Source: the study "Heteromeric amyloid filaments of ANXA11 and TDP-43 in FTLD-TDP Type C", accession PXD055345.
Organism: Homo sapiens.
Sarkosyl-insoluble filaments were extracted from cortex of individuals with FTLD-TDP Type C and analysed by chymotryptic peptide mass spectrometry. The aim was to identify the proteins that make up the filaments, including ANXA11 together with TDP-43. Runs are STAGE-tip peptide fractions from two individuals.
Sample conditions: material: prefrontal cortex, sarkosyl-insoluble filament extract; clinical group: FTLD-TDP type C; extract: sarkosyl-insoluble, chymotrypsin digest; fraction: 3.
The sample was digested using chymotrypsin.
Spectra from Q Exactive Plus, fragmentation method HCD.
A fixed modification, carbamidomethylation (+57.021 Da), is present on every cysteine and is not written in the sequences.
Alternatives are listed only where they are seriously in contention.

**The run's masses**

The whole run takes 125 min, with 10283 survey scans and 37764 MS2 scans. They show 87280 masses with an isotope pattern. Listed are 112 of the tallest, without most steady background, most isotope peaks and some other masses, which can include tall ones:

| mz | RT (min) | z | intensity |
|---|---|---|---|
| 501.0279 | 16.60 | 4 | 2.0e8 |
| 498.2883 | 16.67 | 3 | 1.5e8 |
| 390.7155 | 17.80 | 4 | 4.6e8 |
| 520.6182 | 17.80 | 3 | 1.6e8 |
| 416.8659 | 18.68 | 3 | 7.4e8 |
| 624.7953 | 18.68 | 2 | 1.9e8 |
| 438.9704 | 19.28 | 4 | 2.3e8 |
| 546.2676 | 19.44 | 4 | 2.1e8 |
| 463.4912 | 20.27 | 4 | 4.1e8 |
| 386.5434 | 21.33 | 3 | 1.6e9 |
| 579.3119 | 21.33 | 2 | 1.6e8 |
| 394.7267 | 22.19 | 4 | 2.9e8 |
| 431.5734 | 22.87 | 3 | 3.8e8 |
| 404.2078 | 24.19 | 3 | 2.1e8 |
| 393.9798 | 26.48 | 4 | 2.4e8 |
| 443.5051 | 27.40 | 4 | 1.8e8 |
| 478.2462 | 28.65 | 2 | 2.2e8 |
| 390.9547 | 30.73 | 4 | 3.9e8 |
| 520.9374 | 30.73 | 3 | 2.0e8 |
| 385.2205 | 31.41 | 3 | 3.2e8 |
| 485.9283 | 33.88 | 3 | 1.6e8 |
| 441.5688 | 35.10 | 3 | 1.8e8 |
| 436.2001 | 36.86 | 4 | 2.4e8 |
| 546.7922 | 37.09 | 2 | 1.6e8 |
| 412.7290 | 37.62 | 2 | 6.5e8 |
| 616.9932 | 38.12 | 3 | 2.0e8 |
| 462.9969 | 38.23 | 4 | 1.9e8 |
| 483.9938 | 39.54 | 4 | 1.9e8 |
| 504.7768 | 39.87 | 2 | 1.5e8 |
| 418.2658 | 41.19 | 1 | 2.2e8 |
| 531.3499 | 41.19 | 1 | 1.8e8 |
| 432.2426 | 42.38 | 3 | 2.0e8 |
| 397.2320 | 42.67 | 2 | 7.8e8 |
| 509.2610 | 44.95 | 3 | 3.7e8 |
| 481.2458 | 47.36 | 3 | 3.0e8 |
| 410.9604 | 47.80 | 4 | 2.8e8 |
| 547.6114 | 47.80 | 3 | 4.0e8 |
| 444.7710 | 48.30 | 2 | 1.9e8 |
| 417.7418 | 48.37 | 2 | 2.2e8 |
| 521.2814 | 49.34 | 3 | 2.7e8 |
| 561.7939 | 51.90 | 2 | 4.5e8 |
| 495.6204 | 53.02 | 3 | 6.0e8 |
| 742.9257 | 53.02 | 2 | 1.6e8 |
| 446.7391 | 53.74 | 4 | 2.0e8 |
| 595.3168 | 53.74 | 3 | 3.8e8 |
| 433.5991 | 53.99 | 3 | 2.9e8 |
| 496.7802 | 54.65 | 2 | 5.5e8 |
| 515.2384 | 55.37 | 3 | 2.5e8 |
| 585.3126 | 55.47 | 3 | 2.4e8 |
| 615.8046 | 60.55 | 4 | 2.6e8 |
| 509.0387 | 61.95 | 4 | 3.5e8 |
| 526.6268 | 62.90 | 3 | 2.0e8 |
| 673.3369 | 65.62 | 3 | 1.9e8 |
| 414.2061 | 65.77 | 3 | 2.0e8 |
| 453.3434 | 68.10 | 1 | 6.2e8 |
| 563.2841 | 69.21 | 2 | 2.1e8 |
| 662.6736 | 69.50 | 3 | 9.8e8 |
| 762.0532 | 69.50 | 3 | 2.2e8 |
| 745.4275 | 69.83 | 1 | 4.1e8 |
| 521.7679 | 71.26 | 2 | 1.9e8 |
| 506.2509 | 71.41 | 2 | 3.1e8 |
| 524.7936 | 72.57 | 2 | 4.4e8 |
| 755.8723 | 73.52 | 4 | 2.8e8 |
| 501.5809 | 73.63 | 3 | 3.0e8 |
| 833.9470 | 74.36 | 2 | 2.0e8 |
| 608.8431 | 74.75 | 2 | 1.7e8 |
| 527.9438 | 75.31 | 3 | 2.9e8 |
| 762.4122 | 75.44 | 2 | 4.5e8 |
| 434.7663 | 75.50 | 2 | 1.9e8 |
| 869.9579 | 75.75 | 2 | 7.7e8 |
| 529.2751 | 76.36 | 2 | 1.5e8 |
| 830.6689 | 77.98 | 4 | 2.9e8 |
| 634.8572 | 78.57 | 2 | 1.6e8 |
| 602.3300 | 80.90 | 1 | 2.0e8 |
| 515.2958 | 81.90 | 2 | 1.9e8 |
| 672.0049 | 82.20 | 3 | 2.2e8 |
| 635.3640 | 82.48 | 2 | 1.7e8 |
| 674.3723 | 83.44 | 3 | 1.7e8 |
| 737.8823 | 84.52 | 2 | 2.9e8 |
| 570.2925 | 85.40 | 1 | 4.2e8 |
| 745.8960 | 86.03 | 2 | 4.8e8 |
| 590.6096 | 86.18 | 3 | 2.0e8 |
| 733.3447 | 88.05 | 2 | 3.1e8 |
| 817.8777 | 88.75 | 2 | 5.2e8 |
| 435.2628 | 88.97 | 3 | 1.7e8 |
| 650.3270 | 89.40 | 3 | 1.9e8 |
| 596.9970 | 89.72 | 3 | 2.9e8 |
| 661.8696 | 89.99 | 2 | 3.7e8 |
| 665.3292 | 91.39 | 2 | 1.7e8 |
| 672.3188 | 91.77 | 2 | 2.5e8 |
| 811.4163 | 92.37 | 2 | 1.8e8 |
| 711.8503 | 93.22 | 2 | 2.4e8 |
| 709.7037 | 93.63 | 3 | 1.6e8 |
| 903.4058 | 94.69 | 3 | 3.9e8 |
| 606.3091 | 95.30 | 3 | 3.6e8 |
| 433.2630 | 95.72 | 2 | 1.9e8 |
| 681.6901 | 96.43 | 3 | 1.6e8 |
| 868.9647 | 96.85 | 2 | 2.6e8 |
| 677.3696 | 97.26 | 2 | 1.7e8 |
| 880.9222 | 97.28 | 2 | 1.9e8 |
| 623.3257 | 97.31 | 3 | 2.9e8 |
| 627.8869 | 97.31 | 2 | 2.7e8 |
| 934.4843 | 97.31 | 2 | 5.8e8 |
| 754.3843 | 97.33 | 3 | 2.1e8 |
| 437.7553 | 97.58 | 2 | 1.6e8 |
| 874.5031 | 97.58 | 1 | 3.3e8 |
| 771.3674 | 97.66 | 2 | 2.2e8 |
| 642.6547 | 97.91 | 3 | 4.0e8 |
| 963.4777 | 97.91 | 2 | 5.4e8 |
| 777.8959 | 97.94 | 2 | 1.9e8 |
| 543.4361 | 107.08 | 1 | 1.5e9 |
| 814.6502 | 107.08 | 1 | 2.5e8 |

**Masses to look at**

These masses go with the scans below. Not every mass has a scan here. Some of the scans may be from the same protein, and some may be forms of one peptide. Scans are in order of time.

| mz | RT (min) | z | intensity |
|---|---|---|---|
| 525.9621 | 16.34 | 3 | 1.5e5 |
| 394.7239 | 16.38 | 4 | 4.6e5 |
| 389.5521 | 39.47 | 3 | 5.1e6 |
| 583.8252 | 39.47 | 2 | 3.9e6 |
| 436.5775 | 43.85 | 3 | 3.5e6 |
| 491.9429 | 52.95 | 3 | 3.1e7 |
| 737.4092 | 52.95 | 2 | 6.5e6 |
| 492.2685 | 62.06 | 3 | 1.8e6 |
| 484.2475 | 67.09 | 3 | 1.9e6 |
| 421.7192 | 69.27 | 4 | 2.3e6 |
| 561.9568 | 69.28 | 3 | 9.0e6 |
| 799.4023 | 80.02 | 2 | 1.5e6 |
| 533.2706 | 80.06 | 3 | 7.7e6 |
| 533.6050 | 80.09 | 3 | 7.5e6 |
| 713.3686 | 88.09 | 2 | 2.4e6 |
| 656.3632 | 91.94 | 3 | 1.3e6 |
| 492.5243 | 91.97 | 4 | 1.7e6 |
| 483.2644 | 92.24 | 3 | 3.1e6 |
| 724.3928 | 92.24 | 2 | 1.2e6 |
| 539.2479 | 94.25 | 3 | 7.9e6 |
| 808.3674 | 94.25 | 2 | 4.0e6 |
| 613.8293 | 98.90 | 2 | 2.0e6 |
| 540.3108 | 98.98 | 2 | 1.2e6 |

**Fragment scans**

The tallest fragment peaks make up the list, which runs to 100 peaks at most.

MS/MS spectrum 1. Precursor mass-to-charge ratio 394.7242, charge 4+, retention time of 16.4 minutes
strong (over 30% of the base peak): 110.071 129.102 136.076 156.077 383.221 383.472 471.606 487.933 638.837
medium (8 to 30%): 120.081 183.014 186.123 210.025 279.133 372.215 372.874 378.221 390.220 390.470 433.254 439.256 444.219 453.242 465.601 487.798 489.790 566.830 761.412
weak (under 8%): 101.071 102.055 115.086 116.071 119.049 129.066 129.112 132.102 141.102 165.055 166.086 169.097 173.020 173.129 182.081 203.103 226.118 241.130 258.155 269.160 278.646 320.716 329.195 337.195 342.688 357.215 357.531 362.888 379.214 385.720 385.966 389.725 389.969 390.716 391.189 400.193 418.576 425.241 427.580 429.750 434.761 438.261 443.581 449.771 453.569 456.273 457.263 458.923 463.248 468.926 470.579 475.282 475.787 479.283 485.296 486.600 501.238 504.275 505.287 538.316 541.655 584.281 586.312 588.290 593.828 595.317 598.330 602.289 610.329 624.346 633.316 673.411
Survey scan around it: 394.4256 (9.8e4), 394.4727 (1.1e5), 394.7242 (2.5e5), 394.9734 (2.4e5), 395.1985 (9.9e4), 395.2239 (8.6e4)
Assignments:
| m/z | ion |
|---|---|
| 136.076 | imm. Y |
| 433.254 | b12^3 |
| 390.220 | p-H2O^4 |
| 444.219 | b4 |
| 390.470 | p-NH3^4 |
| 378.221 | y10^3 |
| 465.601 | b13^3 |
| 279.133 | y2 |
| 487.798 | y8^2 |
| 566.830 | y10^2 |
| 241.130 | b2-NH3 |
| 479.283 | y8-NH3^2 |
| 329.195 | b3 |
| 438.261 | y7^2 |
| 429.750 | y7-NH3^2 |
| 357.531 | b10^3 |
| 624.346 | y11^2 |
| 501.238 | b5 |
| 182.081 | y1 |
| 538.316 | y9^2 |
| 129.112 | imm. R |
| 602.289 | b6 |
| 400.193 | internal RADG |
| 258.155 | b2 |
| 584.281 | b6-H2O |
Peptide: TRADGTVGRRVKPY
Estimated probability: 0.99

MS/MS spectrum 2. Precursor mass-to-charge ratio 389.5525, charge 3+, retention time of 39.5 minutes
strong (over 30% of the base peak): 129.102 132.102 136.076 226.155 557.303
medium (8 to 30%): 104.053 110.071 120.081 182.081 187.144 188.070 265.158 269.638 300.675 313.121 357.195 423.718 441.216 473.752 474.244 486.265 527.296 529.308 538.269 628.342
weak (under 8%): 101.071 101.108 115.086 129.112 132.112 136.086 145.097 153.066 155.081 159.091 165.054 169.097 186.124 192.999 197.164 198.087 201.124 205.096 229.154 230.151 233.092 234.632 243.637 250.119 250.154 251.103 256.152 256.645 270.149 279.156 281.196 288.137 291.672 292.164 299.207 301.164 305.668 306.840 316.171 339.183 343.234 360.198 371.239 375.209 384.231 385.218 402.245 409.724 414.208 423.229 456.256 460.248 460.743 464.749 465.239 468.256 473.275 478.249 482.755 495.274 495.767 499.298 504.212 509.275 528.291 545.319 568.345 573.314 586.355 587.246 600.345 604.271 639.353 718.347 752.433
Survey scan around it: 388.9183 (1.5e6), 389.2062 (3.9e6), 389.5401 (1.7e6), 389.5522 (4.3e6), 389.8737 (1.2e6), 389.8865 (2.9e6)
Assignments:
| m/z | ion |
|---|---|
| 132.102 | y1 |
| 136.076 | imm. Y |
| 473.752 | b8-H2O^2 |
| 474.244 | b8-NH3^2 |
| 423.718 | b7-NH3^2 |
| 343.234 | b3 |
| 375.209 | b6^2 |
| 460.248 | y8-H2O^2 |
| 101.108 | a1 |
| 482.755 | b8^2 |
| 586.355 | b5 |
| 423.229 | b7-H2O^2 |
| 230.151 | b2 |
| 509.275 | b9-H2O^2 |
| 568.345 | b5-H2O |
| 460.743 | y8-NH3^2 |
Peptide: KTLKDYNTAL
Estimated probability: 0.99

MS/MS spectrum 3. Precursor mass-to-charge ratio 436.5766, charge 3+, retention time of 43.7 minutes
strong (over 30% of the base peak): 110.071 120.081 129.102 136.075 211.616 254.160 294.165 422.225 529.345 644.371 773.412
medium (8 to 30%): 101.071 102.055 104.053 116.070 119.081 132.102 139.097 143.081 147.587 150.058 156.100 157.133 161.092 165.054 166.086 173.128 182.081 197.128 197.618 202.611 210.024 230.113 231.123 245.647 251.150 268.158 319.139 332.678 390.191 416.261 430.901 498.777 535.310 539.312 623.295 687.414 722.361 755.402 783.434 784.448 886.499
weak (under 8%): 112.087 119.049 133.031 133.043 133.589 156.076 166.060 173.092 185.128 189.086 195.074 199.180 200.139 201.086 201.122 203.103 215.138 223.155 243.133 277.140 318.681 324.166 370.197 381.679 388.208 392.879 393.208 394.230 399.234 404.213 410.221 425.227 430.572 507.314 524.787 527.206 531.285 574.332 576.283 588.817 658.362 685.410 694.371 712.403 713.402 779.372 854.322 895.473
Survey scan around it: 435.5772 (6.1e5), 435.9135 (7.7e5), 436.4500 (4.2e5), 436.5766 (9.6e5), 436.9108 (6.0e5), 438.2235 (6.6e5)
Assignments:
| m/z | ion |
|---|---|
| 211.616 | b3^2 |
| 422.225 | b3 |
| 529.345 | y4 |
| 110.071 | imm. H |
| 644.371 | y5 |
| 773.412 | y6 |
| 294.165 | b2 |
| 101.071 | imm. Q |
| 102.055 | imm. E |
| 416.261 | y3 |
| 147.587 | b2^2 |
| 132.102 | y1 |
| 755.402 | y6-H2O |
| 535.310 | b4 |
| 886.499 | y7 |
| 430.901 | p-NH3^3 |
| 332.678 | b5^2 |
| 202.611 | b3-H2O^2 |
| 390.191 | b6^2 |
| 268.158 | b4^2 |
| 498.777 | y8-H2O^2 |
| 507.314 | a4 |
| 404.213 | b3-H2O |
| 430.572 | p-H2O^3 |
| 243.133 | y2-NH3 |
| 112.087 | imm. R-NH3 |
| 399.234 | y3-NH3 |
| 524.787 | b8^2 |
| 324.166 | b5-NH3^2 |
| 277.140 | b2-NH3 |
| 588.817 | b9^2 |
| 394.230 | a3 |
| 779.372 | b6 |
| 203.103 | b3-NH3^2 |
| 381.679 | b6-NH3^2 |
Peptide: RHQLEDLRQL
Estimated probability: 0.99

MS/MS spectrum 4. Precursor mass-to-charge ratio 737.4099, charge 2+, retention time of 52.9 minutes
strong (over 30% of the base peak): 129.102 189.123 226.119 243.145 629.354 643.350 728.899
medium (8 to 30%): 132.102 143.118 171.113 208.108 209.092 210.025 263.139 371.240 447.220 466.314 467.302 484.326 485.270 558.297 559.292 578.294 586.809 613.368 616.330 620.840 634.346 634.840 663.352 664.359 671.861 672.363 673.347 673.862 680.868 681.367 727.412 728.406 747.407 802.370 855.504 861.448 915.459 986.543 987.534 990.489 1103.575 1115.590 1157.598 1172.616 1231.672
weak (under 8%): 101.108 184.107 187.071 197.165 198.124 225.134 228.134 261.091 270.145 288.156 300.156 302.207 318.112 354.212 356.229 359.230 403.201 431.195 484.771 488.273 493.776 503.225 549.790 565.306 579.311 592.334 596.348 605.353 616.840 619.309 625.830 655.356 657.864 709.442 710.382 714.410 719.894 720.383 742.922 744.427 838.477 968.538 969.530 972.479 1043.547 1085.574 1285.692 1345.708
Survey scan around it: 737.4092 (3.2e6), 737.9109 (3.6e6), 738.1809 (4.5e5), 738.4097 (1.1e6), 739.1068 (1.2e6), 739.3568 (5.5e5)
Assignments:
| m/z | ion |
|---|---|
| 643.350 | b11^2 |
| 728.899 | p-NH3^2 |
| 243.145 | b2 |
| 189.123 | y2 |
| 226.119 | b2-NH3 |
| 586.809 | b10^2 |
| 634.840 | b11-NH3^2 |
| 728.406 | p-H2O^2 |
| 672.363 | b12^2 13C |
| 371.240 | b3 |
| 990.489 | y9 |
| 671.861 | b12^2 |
| 1103.575 | y10 |
| 613.368 | b5 |
| 171.113 | y2-H2O |
| 1115.590 | b9 |
| 1231.672 | y11 |
| 466.314 | b4-H2O |
| 861.448 | y8 |
| 855.504 | b7 |
| 558.297 | b9^2 |
| 727.412 | b6 |
| 484.326 | b4 |
| 634.346 | b11-H2O^2 |
| 485.270 | internal NKLE |
| 467.302 | b4-NH3 |
| 1172.616 | b10 |
| 747.407 | y7 |
| 664.359 | y12-H2O^2 |
| 986.543 | b8 |
| 663.352 | b12-NH3^2 |
| 578.294 | b10-NH3^2 |
| 132.102 | y1 |
| 318.112 | internal MEG |
| 1345.708 | y12 |
| 488.273 | y5 |
| 101.108 | a1 |
| 187.071 | internal EG |
| 359.230 | y4 |
| 968.538 | b8-H2O |
| 356.229 | internal NKL |
| 972.479 | y9-H2O |
| 302.207 | y3 |
| 354.212 | b3-NH3 |
| 431.195 | internal MEGI |
| 300.156 | internal EGI |
| 225.134 | b2-H2O |
| 261.091 | internal ME |
| 1285.692 | b11 |
| 549.790 | b9-NH3^2 |
| 619.309 | y6 |
| 484.771 | b8-H2O^2 |
| 493.776 | b8^2 |
| 710.382 | b6-NH3 |
| 838.477 | b7-NH3 |
| 228.134 | internal GIG |
| 503.225 | internal ENKM |
| 1085.574 | y10-H2O |
Peptide: KNKLENKMEGIGL
Estimated probability: 0.99

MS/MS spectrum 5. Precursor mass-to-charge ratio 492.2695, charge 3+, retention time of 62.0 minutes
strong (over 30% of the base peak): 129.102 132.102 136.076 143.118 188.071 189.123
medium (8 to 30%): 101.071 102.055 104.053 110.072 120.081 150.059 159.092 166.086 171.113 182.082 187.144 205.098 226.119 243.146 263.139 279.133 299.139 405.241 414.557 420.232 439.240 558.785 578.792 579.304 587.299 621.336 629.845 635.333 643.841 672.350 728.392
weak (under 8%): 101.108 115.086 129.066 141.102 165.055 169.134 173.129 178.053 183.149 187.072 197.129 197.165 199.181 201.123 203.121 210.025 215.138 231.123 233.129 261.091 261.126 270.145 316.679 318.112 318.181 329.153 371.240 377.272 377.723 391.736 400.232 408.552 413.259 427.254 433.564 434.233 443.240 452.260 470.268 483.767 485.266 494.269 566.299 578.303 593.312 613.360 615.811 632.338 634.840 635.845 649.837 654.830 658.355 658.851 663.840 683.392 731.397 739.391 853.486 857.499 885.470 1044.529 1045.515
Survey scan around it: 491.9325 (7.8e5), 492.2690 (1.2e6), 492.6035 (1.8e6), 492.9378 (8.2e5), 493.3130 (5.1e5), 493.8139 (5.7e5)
Against scan 4, the neutral mass is about 0.98 Da heavier. Shared peaks include scan 4's b2, b3, b5, y1 and y2. Moved by the same mass, divided by the ion's charge: scan 4's b6 to 728.392, b8^2 to 494.269, b9^2 to 558.785, b10^2 to 587.299, b11^2 to 643.841.
Assignments:
| m/z | ion |
|---|---|
| 189.123 | y2 |
| 132.102 | y1 |
| 587.299 | b10^2 |
| 420.232 | b7-NH3^2 |
| 171.113 | y2-H2O |
| 104.053 | imm. M |
| 643.841 | b11^2 |
| 226.119 | b2-NH3 |
| 578.792 | b10-NH3^2 |
| 102.055 | imm. E |
| 243.146 | b2 |
| 728.392 | b6 |
| 672.350 | b12^2 |
| 635.333 | b11-NH3^2 |
| 558.785 | b9^2 |
| 485.266 | b8-H2O^2 |
| 663.840 | b12-NH3^2 |
| 318.112 | internal MEG |
| 371.240 | b3 |
| 613.360 | b5 |
| 634.840 | b11-H2O^2 |
| 494.269 | b8^2 |
| 578.303 | b10-H2O^2 |
| 101.108 | a1 |
Peptide: KNKLEN(deam)KMEGIGL
Estimated probability: 0.98

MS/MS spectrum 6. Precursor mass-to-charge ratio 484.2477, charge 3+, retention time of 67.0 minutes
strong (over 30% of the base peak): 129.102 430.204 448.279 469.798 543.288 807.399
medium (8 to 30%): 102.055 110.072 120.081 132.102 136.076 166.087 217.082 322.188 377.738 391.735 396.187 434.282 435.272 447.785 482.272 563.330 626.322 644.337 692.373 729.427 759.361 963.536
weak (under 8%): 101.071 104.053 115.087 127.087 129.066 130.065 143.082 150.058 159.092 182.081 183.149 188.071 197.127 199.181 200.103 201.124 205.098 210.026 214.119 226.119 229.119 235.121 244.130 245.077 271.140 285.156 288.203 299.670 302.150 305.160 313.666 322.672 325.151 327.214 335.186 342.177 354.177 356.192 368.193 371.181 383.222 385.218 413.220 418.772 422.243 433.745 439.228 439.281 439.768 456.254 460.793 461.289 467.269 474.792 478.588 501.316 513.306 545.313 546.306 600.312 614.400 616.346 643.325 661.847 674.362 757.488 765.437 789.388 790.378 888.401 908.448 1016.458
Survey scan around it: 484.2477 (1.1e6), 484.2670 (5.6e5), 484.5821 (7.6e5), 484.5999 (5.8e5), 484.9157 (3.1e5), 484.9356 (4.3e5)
Assignments:
| m/z | ion |
|---|---|
| 430.204 | b4 |
| 543.288 | b5 |
| 807.399 | y6 |
| 563.330 | y4 |
| 435.272 | y3 |
| 692.373 | y5 |
| 759.361 | b7 |
| 322.188 | y2 |
| 120.081 | imm. F |
| 102.055 | imm. E |
| 644.337 | b6 |
| 166.087 | y1 |
| 626.322 | b6-H2O |
| 674.362 | y5-H2O |
| 322.672 | b6^2 |
| 313.666 | b6-H2O^2 |
| 546.306 | y4-NH3 |
| 101.071 | imm. Q |
| 908.448 | y7 |
| 305.160 | y2-NH3 |
| 789.388 | y6-H2O |
| 790.378 | y6-NH3 |
| 643.325 | b11^2 |
| 371.181 | b7-H2O^2 |
| 888.401 | b8 |
| 1016.458 | b9 |
Peptide: RGTDLTDEQIRF
Estimated probability: 0.99
Apparently also in the isolation window: KDLMPHDLARAAL, charge 3, m/z 484.27; its peaks: y1 132.102, b2 244.130, y5 501.316, y6 614.400, y7 729.427, y9 963.536

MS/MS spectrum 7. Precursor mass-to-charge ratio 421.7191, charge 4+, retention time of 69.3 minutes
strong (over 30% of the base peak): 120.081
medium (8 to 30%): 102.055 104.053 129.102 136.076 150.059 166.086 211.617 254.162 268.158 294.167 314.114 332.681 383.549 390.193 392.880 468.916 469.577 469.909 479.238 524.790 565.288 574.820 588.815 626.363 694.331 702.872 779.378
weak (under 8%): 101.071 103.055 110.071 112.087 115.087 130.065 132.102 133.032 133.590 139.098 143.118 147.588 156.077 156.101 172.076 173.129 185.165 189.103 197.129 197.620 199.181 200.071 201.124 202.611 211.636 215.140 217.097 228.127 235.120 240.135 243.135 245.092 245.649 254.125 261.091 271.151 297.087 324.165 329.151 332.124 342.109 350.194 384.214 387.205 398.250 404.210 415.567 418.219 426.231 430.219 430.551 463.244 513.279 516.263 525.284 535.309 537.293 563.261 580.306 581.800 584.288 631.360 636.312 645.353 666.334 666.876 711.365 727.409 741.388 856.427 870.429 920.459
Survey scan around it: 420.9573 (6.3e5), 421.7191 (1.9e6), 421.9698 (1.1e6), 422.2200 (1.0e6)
Against scan 3, this peptide measures about 376.14 Da heavier. The peaks in common include that scan's b3^2, b4, b4^2, b5^2, b6, b6^2, b8^2 and b9^2.
Assignments:
| m/z | ion |
|---|---|
| 120.081 | imm. F |
| 211.617 | b3^2 |
| 702.872 | b11^2 |
| 166.086 | y1 |
| 392.880 | b9^3 |
| 294.167 | b2 |
| 588.815 | b9^2 |
| 390.193 | b6^2 |
| 268.158 | b4^2 |
| 102.055 | imm. E |
| 524.790 | b8^2 |
| 779.378 | b6 |
| 332.681 | b5^2 |
| 468.916 | b11^3 |
| 110.071 | imm. H |
| 350.194 | b8^3 |
| 101.071 | imm. Q |
| 147.588 | b2^2 |
| 645.353 | b10^2 |
| 215.140 | internal LE-CO |
| 535.309 | b4 |
| 398.250 | internal LRQ |
| 243.135 | internal LE |
| 580.306 | b9-NH3^2 |
| 513.279 | internal DLRQ |
| 112.087 | imm. R-NH3 |
| 324.165 | b5-NH3^2 |
| 404.210 | b3-H2O |
| 202.611 | b3-H2O^2 |
Peptide: RHQLEDLRQLDNF
Estimated probability: 0.99

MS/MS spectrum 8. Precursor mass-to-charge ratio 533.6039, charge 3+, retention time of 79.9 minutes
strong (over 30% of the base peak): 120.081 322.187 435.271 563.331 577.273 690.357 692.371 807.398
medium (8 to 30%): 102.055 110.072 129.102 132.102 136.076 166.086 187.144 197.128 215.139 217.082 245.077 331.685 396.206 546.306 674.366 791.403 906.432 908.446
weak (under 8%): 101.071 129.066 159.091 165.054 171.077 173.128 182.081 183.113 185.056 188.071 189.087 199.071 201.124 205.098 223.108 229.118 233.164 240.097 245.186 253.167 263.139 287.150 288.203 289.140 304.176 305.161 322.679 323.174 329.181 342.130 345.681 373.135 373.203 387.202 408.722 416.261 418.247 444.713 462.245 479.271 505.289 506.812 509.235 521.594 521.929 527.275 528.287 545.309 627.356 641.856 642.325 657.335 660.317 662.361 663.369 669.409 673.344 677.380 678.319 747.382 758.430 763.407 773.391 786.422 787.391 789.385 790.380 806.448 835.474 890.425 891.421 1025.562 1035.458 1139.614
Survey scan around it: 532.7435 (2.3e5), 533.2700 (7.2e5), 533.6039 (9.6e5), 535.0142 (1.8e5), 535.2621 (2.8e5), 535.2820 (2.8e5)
Assignments:
| m/z | ion |
|---|---|
| 577.273 | b5 |
| 807.398 | y6 |
| 690.357 | b6 |
| 692.371 | y5 |
| 120.081 | imm. F |
| 563.331 | y4 |
| 435.271 | y3 |
| 322.187 | y2 |
| 166.086 | y1 |
| 217.082 | internal TD |
| 908.446 | y7 |
| 906.432 | b8 |
| 102.055 | imm. E |
| 674.366 | y5-H2O |
| 187.144 | internal LT-CO |
| 215.139 | internal LT |
| 791.403 | b7 |
| 245.077 | internal DE |
| 546.306 | y4-NH3 |
| 396.206 | b7^2 |
| 197.128 | internal LT-H2O |
| 201.124 | internal DL-CO |
| 101.071 | imm. Q |
| 773.391 | b7-H2O |
| 289.140 | b5^2 |
| 387.202 | b7-H2O^2 |
| 790.380 | y6-NH3 |
| 444.713 | b8-H2O^2 |
| 789.385 | y6-H2O |
| 287.150 | b2-NH3 |
| 763.407 | a7 |
| 462.245 | b4 |
| 305.161 | y2-NH3 |
| 373.135 | internal DEQ |
| 509.235 | b9-H2O^2 |
| 345.681 | b6^2 |
| 199.071 | internal TD-H2O |
| 891.421 | y7-NH3 |
| 304.176 | b2 |
| 663.369 | a6 13C |
| 418.247 | y3-NH3 |
| 662.361 | a6 |
| 229.118 | internal DL |
| 189.087 | internal TD-CO |
Peptide: FRGTDLTDEQIRF via the M+1 peak
Estimated probability: 0.99

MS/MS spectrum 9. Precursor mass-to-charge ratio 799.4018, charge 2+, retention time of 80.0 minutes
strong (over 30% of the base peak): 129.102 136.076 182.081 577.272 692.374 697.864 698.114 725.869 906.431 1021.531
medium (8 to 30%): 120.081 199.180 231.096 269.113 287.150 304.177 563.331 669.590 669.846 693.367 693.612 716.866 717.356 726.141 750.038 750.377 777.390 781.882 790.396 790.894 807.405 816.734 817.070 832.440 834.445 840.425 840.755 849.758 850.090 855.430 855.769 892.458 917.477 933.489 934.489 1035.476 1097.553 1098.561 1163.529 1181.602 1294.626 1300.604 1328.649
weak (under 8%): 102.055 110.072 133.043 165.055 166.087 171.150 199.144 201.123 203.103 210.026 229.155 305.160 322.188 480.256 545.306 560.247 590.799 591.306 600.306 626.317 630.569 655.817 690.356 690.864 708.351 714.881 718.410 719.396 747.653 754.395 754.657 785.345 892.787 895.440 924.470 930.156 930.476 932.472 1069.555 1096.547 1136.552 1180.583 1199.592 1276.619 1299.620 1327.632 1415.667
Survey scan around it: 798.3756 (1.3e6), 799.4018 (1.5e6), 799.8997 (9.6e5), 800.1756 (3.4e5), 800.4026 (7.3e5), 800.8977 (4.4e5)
Against scan 6, this peptide measures about 147.07 Da heavier. Shared peaks include that scan's y1, y2, y4, y5 and y6. Shifted by that mass: scan 6's b4 to 577.272 (b5 here), b5 to 690.356 (b6 here), b7 to 906.431 (b8 here), b8 to 1035.476 (b9 here), b9 to 1163.529 (b10 here).
Assignments:
| m/z | ion |
|---|---|
| 725.869 | y12^2 |
| 906.431 | b8 |
| 577.272 | b5 |
| 692.374 | y5 |
| 1021.531 | y8 |
| 1294.626 | y11 |
| 790.894 | p-NH3^2 |
| 287.150 | b2-NH3 |
| 120.081 | imm. F |
| 716.866 | b12^2 |
| 790.396 | p-H2O^2 |
| 717.356 | y12-NH3^2 |
| 1163.529 | b10 |
| 1035.476 | b9 |
| 304.177 | b2 |
| 563.331 | y4 |
| 807.405 | y6 |
| 1136.552 | y9 |
| 305.160 | y2-NH3 |
| 102.055 | imm. E |
| 708.351 | b12-NH3^2 |
| 1276.619 | b11 |
| 166.087 | y1 |
| 322.188 | y2 |
| 690.356 | b6 |
| 560.247 | b5-NH3 |
Peptide: FRGTDLTDEQIRF
Estimated probability: 0.99

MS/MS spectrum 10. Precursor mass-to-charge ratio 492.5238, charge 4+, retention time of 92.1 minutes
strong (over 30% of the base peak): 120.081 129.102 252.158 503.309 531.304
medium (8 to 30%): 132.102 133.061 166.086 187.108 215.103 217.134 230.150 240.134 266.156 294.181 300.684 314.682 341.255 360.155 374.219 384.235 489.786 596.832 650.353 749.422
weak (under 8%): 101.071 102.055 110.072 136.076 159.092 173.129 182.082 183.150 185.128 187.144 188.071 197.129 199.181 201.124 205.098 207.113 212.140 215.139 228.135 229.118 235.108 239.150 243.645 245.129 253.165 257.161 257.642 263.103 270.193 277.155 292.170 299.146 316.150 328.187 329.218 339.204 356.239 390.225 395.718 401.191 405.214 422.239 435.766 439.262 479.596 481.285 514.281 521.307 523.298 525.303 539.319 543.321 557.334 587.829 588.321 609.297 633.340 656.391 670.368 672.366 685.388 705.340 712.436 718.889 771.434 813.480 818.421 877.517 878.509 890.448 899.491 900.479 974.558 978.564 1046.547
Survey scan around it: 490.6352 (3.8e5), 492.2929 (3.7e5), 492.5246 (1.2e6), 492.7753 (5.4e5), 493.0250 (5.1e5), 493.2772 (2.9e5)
Assignments:
| m/z | ion |
|---|---|
| 531.304 | b4 |
| 120.081 | imm. F |
| 503.309 | a4 |
| 384.235 | b3 |
| 166.086 | y1 |
| 294.181 | y2 |
| 596.832 | y10^2 |
| 187.108 | internal DV-CO |
| 314.682 | b5^2 |
| 230.150 | internal TK |
| 489.786 | y8^2 |
| 266.156 | b4^2 |
| 749.422 | y6 |
| 360.155 | internal PFD |
| 217.134 | internal FP-CO |
| 650.353 | y5 |
| 215.103 | internal DV |
| 978.564 | y8 |
| 539.319 | y9^2 |
| 670.368 | y11^2 |
| 253.165 | b2-NH3 |
| 877.517 | y7 |
| 422.239 | y3 |
| 229.118 | internal VE |
| 521.307 | y4 |
| 263.103 | internal FD |
| 890.448 | b7 |
| 405.214 | y3-NH3 |
| 356.239 | a3 |
| 201.124 | internal VT |
| 101.071 | imm. Q |
| 588.321 | y10-NH3^2 |
| 173.129 | internal VT-CO |
| 439.262 | y7^2 |
| 479.596 | y12^3 |
| 270.193 | b2 |
| 228.135 | internal VQ |
| 102.055 | imm. E |
| 514.281 | b4-NH3 |
| 235.108 | internal FD-CO |
| 277.155 | y2-NH3 |
| 257.161 | internal QK |
| 718.889 | y12^2 |
| 212.140 | internal TK-H2O |
| 328.187 | internal VEV |
| 245.129 | internal FP |
| 587.829 | y10-H2O^2 |
| 257.642 | b4-NH3^2 |
| 316.150 | internal DVT |
| 329.218 | internal VTK |
Peptide: IRNFPFDVTKVEVQKF
Estimated probability: 0.99

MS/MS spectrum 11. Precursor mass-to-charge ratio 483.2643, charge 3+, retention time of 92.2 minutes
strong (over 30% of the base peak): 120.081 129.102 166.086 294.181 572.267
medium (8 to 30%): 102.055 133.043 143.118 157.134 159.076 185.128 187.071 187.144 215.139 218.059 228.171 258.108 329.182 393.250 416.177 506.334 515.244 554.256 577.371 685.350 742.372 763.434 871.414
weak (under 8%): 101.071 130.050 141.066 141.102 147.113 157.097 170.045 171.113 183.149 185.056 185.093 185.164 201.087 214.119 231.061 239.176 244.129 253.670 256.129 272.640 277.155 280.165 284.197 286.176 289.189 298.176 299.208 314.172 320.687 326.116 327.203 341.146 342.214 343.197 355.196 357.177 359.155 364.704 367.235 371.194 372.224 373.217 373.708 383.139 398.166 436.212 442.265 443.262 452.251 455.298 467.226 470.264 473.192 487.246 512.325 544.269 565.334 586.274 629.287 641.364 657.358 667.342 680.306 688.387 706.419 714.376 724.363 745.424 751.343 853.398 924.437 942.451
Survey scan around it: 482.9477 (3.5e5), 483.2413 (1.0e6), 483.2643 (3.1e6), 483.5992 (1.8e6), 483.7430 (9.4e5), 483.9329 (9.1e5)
Assignments:
| m/z | ion |
|---|---|
| 129.102 | internal GV-CO |
| 294.181 | y2 |
| 120.081 | imm. F |
| 166.086 | y1 |
| 572.267 | b6 |
| 187.071 | internal GE |
| 577.371 | y5 |
| 393.250 | y3 |
| 228.171 | internal VK |
| 102.055 | imm. E |
| 506.334 | y4 |
| 763.434 | y7 |
| 159.076 | internal GE-CO |
| 258.108 | internal GEA |
| 185.128 | internal AL |
| 143.118 | internal GL-CO |
| 157.134 | internal AL-CO |
| 742.372 | b8 |
| 685.350 | b7 |
| 515.244 | b5 |
| 416.177 | b4 |
| 554.256 | b6-H2O |
| 871.414 | b9 |
| 371.194 | internal LGEA |
| 398.166 | b4-H2O |
| 171.113 | internal GL |
| 277.155 | y2-NH3 |
| 544.269 | a6 |
| 342.214 | internal KGVG |
| 942.451 | b10 |
| 724.363 | b8-H2O |
| 284.197 | internal ALV |
| 657.358 | a7 |
| 706.419 | y6 |
| 667.342 | b7-H2O |
| 253.670 | y4^2 |
| 314.172 | internal EAL |
| 244.129 | internal DK |
| 327.203 | internal GVGL |
| 745.424 | y7-H2O |
| 357.177 | internal GLGE |
| 201.087 | internal EA |
| 359.155 | b3 |
| 853.398 | b9-H2O |
| 341.146 | b3-H2O |
| 214.119 | internal GVG |
| 714.376 | a8 |
| 231.061 | b2 |
| 373.217 | y7-H2O^2 |
| 157.097 | internal GV |
| 924.437 | b10-H2O |
| 373.708 | y7-NH3^2 |
| 289.189 | y5^2 |
| 436.212 | b9^2 |
Peptide: DDKGVGLGEALVKF
Estimated probability: 0.99
Apparently also in the isolation window: TLAPSLGCF, charge 2, m/z 483.24; its peaks: b2 215.139, b3 286.176, y2 326.116, y3 383.139, y6 680.306, y7 751.343

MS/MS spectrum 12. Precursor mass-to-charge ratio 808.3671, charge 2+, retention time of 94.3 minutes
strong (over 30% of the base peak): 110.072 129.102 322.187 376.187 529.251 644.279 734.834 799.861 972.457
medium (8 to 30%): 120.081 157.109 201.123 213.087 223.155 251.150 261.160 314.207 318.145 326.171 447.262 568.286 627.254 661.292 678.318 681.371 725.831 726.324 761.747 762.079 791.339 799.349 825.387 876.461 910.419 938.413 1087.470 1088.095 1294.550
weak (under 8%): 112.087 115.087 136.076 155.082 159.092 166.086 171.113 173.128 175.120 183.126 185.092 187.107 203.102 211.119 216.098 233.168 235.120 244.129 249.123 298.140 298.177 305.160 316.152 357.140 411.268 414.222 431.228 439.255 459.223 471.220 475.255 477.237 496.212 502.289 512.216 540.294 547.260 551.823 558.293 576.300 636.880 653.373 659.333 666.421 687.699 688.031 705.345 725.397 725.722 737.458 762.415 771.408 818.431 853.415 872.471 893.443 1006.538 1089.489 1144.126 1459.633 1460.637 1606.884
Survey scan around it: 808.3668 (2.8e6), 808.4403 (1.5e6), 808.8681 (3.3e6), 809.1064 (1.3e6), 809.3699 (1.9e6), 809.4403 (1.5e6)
Assignments:
| m/z | ion |
|---|---|
| 644.279 | b5 |
| 529.251 | b4 |
| 972.457 | y8 |
| 322.187 | y2 |
| 799.861 | p-NH3^2 |
| 120.081 | imm. F |
| 938.413 | b7 |
| 661.292 | y6-NH3 |
| 1294.550 | b11 |
| 678.318 | y6 |
| 825.387 | y7 |
| 627.254 | b5-NH3 |
| 725.831 | b12^2 |
| 791.339 | b6 |
| 910.419 | a7 |
| 112.087 | imm. R-NH3 |
| 305.160 | y2-NH3 |
| 1460.637 | y12 13C |
| 1459.633 | y12 |
| 159.092 | imm. W |
| 414.222 | b3 |
| 357.140 | internal PGSD |
| 166.086 | y1 |
| 211.119 | b2-NH3 |
Peptide: RAWDDFFPGSDRF
Estimated probability: 0.99

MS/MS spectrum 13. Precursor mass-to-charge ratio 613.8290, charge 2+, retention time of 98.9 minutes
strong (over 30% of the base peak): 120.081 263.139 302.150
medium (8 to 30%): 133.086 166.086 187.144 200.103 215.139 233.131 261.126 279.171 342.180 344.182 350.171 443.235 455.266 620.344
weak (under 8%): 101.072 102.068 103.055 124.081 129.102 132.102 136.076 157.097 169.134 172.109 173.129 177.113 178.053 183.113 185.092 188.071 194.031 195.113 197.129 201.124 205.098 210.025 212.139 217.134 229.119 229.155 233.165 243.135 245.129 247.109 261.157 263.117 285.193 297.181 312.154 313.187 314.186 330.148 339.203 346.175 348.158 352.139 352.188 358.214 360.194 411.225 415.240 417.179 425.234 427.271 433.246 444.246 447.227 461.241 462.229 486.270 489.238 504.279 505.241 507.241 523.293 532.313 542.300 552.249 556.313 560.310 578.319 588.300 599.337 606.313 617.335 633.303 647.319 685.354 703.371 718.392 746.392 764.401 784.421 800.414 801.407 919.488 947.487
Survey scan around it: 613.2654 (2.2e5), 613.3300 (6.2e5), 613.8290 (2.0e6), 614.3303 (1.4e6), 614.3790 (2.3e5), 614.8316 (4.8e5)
Assignments:
| m/z | ion |
|---|---|
| 263.139 | y2 |
| 120.081 | imm. F |
| 166.086 | y1 |
| 233.131 | a2 |
| 261.126 | b2 |
| 443.235 | b4-H2O |
| 350.171 | y3 |
| 330.148 | b3-H2O |
| 245.129 | y2-H2O |
| 348.158 | b3 |
| 461.241 | b4 |
| 560.310 | b5 |
| 746.392 | b7-H2O |
| 764.401 | b7 |
| 197.129 | b2-CH4SO |
| 617.335 | b6 |
| 542.300 | b5-H2O |
| 433.246 | a4 |
| 532.313 | a5 |
Peptide: M(ox)ISIVGFLSPF
Estimated probability: 0.99

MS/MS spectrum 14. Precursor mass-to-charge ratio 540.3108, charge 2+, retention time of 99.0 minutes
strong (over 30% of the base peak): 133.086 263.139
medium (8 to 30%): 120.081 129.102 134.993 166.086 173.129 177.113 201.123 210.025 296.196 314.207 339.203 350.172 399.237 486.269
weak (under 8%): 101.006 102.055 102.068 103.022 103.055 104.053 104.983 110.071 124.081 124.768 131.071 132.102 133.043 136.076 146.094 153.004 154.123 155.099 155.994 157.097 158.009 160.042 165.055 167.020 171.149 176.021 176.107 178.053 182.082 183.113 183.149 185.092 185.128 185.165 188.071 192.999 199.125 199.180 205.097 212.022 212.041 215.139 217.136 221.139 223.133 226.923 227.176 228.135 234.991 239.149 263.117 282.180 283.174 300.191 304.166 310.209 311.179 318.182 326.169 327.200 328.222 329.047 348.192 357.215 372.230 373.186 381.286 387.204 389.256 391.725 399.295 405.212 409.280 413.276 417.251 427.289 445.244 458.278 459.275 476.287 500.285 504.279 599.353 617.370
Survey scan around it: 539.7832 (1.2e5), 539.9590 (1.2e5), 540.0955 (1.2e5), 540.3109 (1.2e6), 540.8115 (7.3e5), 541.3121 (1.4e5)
Compared with scan 13, this peptide measures about 147.04 Da lighter. Recurring here: scan 13's y1, y2 and y3. Shifted by that mass: scan 13's b3 to 201.123 (b2 here), b4 to 314.207 (b3 here), b5 to 413.276 (b4 here), b7 to 617.370 (b6 here).
Assignments:
| m/z | ion |
|---|---|
| 263.139 | y2 |
| 120.081 | imm. F |
| 296.196 | b3-H2O |
| 314.207 | b3 |
| 201.123 | b2 |
| 173.129 | a2 |
| 166.086 | y1 |
| 350.172 | y3 |
| 129.102 | internal VG-CO |
| 157.097 | internal VG |
| 185.092 | internal SP |
| 304.166 | internal VGF |
| 405.212 | internal GFLS |
| 599.353 | b6-H2O |
| 205.097 | internal GF |
| 318.182 | internal GFL |
| 357.215 | internal SIVG |
| 282.180 | internal SIV-H2O |
| 417.251 | internal IVGF |
| 445.244 | y4-H2O |
| 413.276 | b4 |
| 183.113 | b2-H2O |
| 348.192 | internal FLS |
| 300.191 | internal SIV |
| 617.370 | b6 |
Peptide: ISIVGFLSPF
Estimated probability: 0.99

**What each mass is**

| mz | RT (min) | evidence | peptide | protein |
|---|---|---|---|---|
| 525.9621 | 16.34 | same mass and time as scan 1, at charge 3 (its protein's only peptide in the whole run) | TRADGTVGRRVKPY | SNIP1 (rests on one peptide) |
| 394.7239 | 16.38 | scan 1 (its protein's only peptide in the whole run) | TRADGTVGRRVKPY | SNIP1 (rests on one peptide) |
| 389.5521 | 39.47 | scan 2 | KTLKDYNTAL | RBM12B |
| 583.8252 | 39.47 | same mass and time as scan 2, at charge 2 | KTLKDYNTAL | RBM12B |
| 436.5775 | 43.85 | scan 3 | RHQLEDLRQL | RBM12B |
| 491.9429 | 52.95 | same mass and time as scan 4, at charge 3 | KNKLENKMEGIGL | ARL6IP5 |
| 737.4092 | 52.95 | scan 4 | KNKLENKMEGIGL | ARL6IP5 |
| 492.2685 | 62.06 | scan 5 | KNKLEN(deam)KMEGIGL | ARL6IP5 |
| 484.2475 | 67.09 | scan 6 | RGTDLTDEQIRF | RBM12B |
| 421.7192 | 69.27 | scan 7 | RHQLEDLRQLDNF | RBM12B |
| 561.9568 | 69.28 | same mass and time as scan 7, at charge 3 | RHQLEDLRQLDNF | RBM12B |
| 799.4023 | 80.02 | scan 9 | FRGTDLTDEQIRF | RBM12B |
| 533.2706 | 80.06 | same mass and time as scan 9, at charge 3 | FRGTDLTDEQIRF | RBM12B |
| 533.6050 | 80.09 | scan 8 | FRGTDLTDEQIRF via the M+1 peak | RBM12B |
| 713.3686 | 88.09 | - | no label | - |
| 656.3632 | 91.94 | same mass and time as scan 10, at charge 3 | IRNFPFDVTKVEVQKF | RBM12B |
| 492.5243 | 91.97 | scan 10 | IRNFPFDVTKVEVQKF | RBM12B |
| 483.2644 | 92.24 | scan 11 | DDKGVGLGEALVKF | RBM12B |
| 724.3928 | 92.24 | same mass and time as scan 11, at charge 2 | DDKGVGLGEALVKF | RBM12B |
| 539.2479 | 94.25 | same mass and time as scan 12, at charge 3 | RAWDDFFPGSDRF | ARL6IP5 |
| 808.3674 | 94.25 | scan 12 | RAWDDFFPGSDRF | ARL6IP5 |
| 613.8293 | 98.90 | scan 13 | M(ox)ISIVGFLSPF | ARL6IP5 |
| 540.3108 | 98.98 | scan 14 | ISIVGFLSPF | ARL6IP5 |

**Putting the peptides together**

- Scans 2, 3, 6, 7, 8, 9, 10 and 11: 7 peptides of RNA-binding protein 12B (RBM12B, Q8IXT5). These scans cover residues 304-316, 332-341, 404-419, 435-448 and 528-540 of its 1001 residues.
- Scans 4, 5, 12, 13 and 14: 4 peptides of PRA1 family protein 3 (ARL6IP5, O75915). These scans cover residues 9-21, 54-64 and 145-157 of its 188 residues.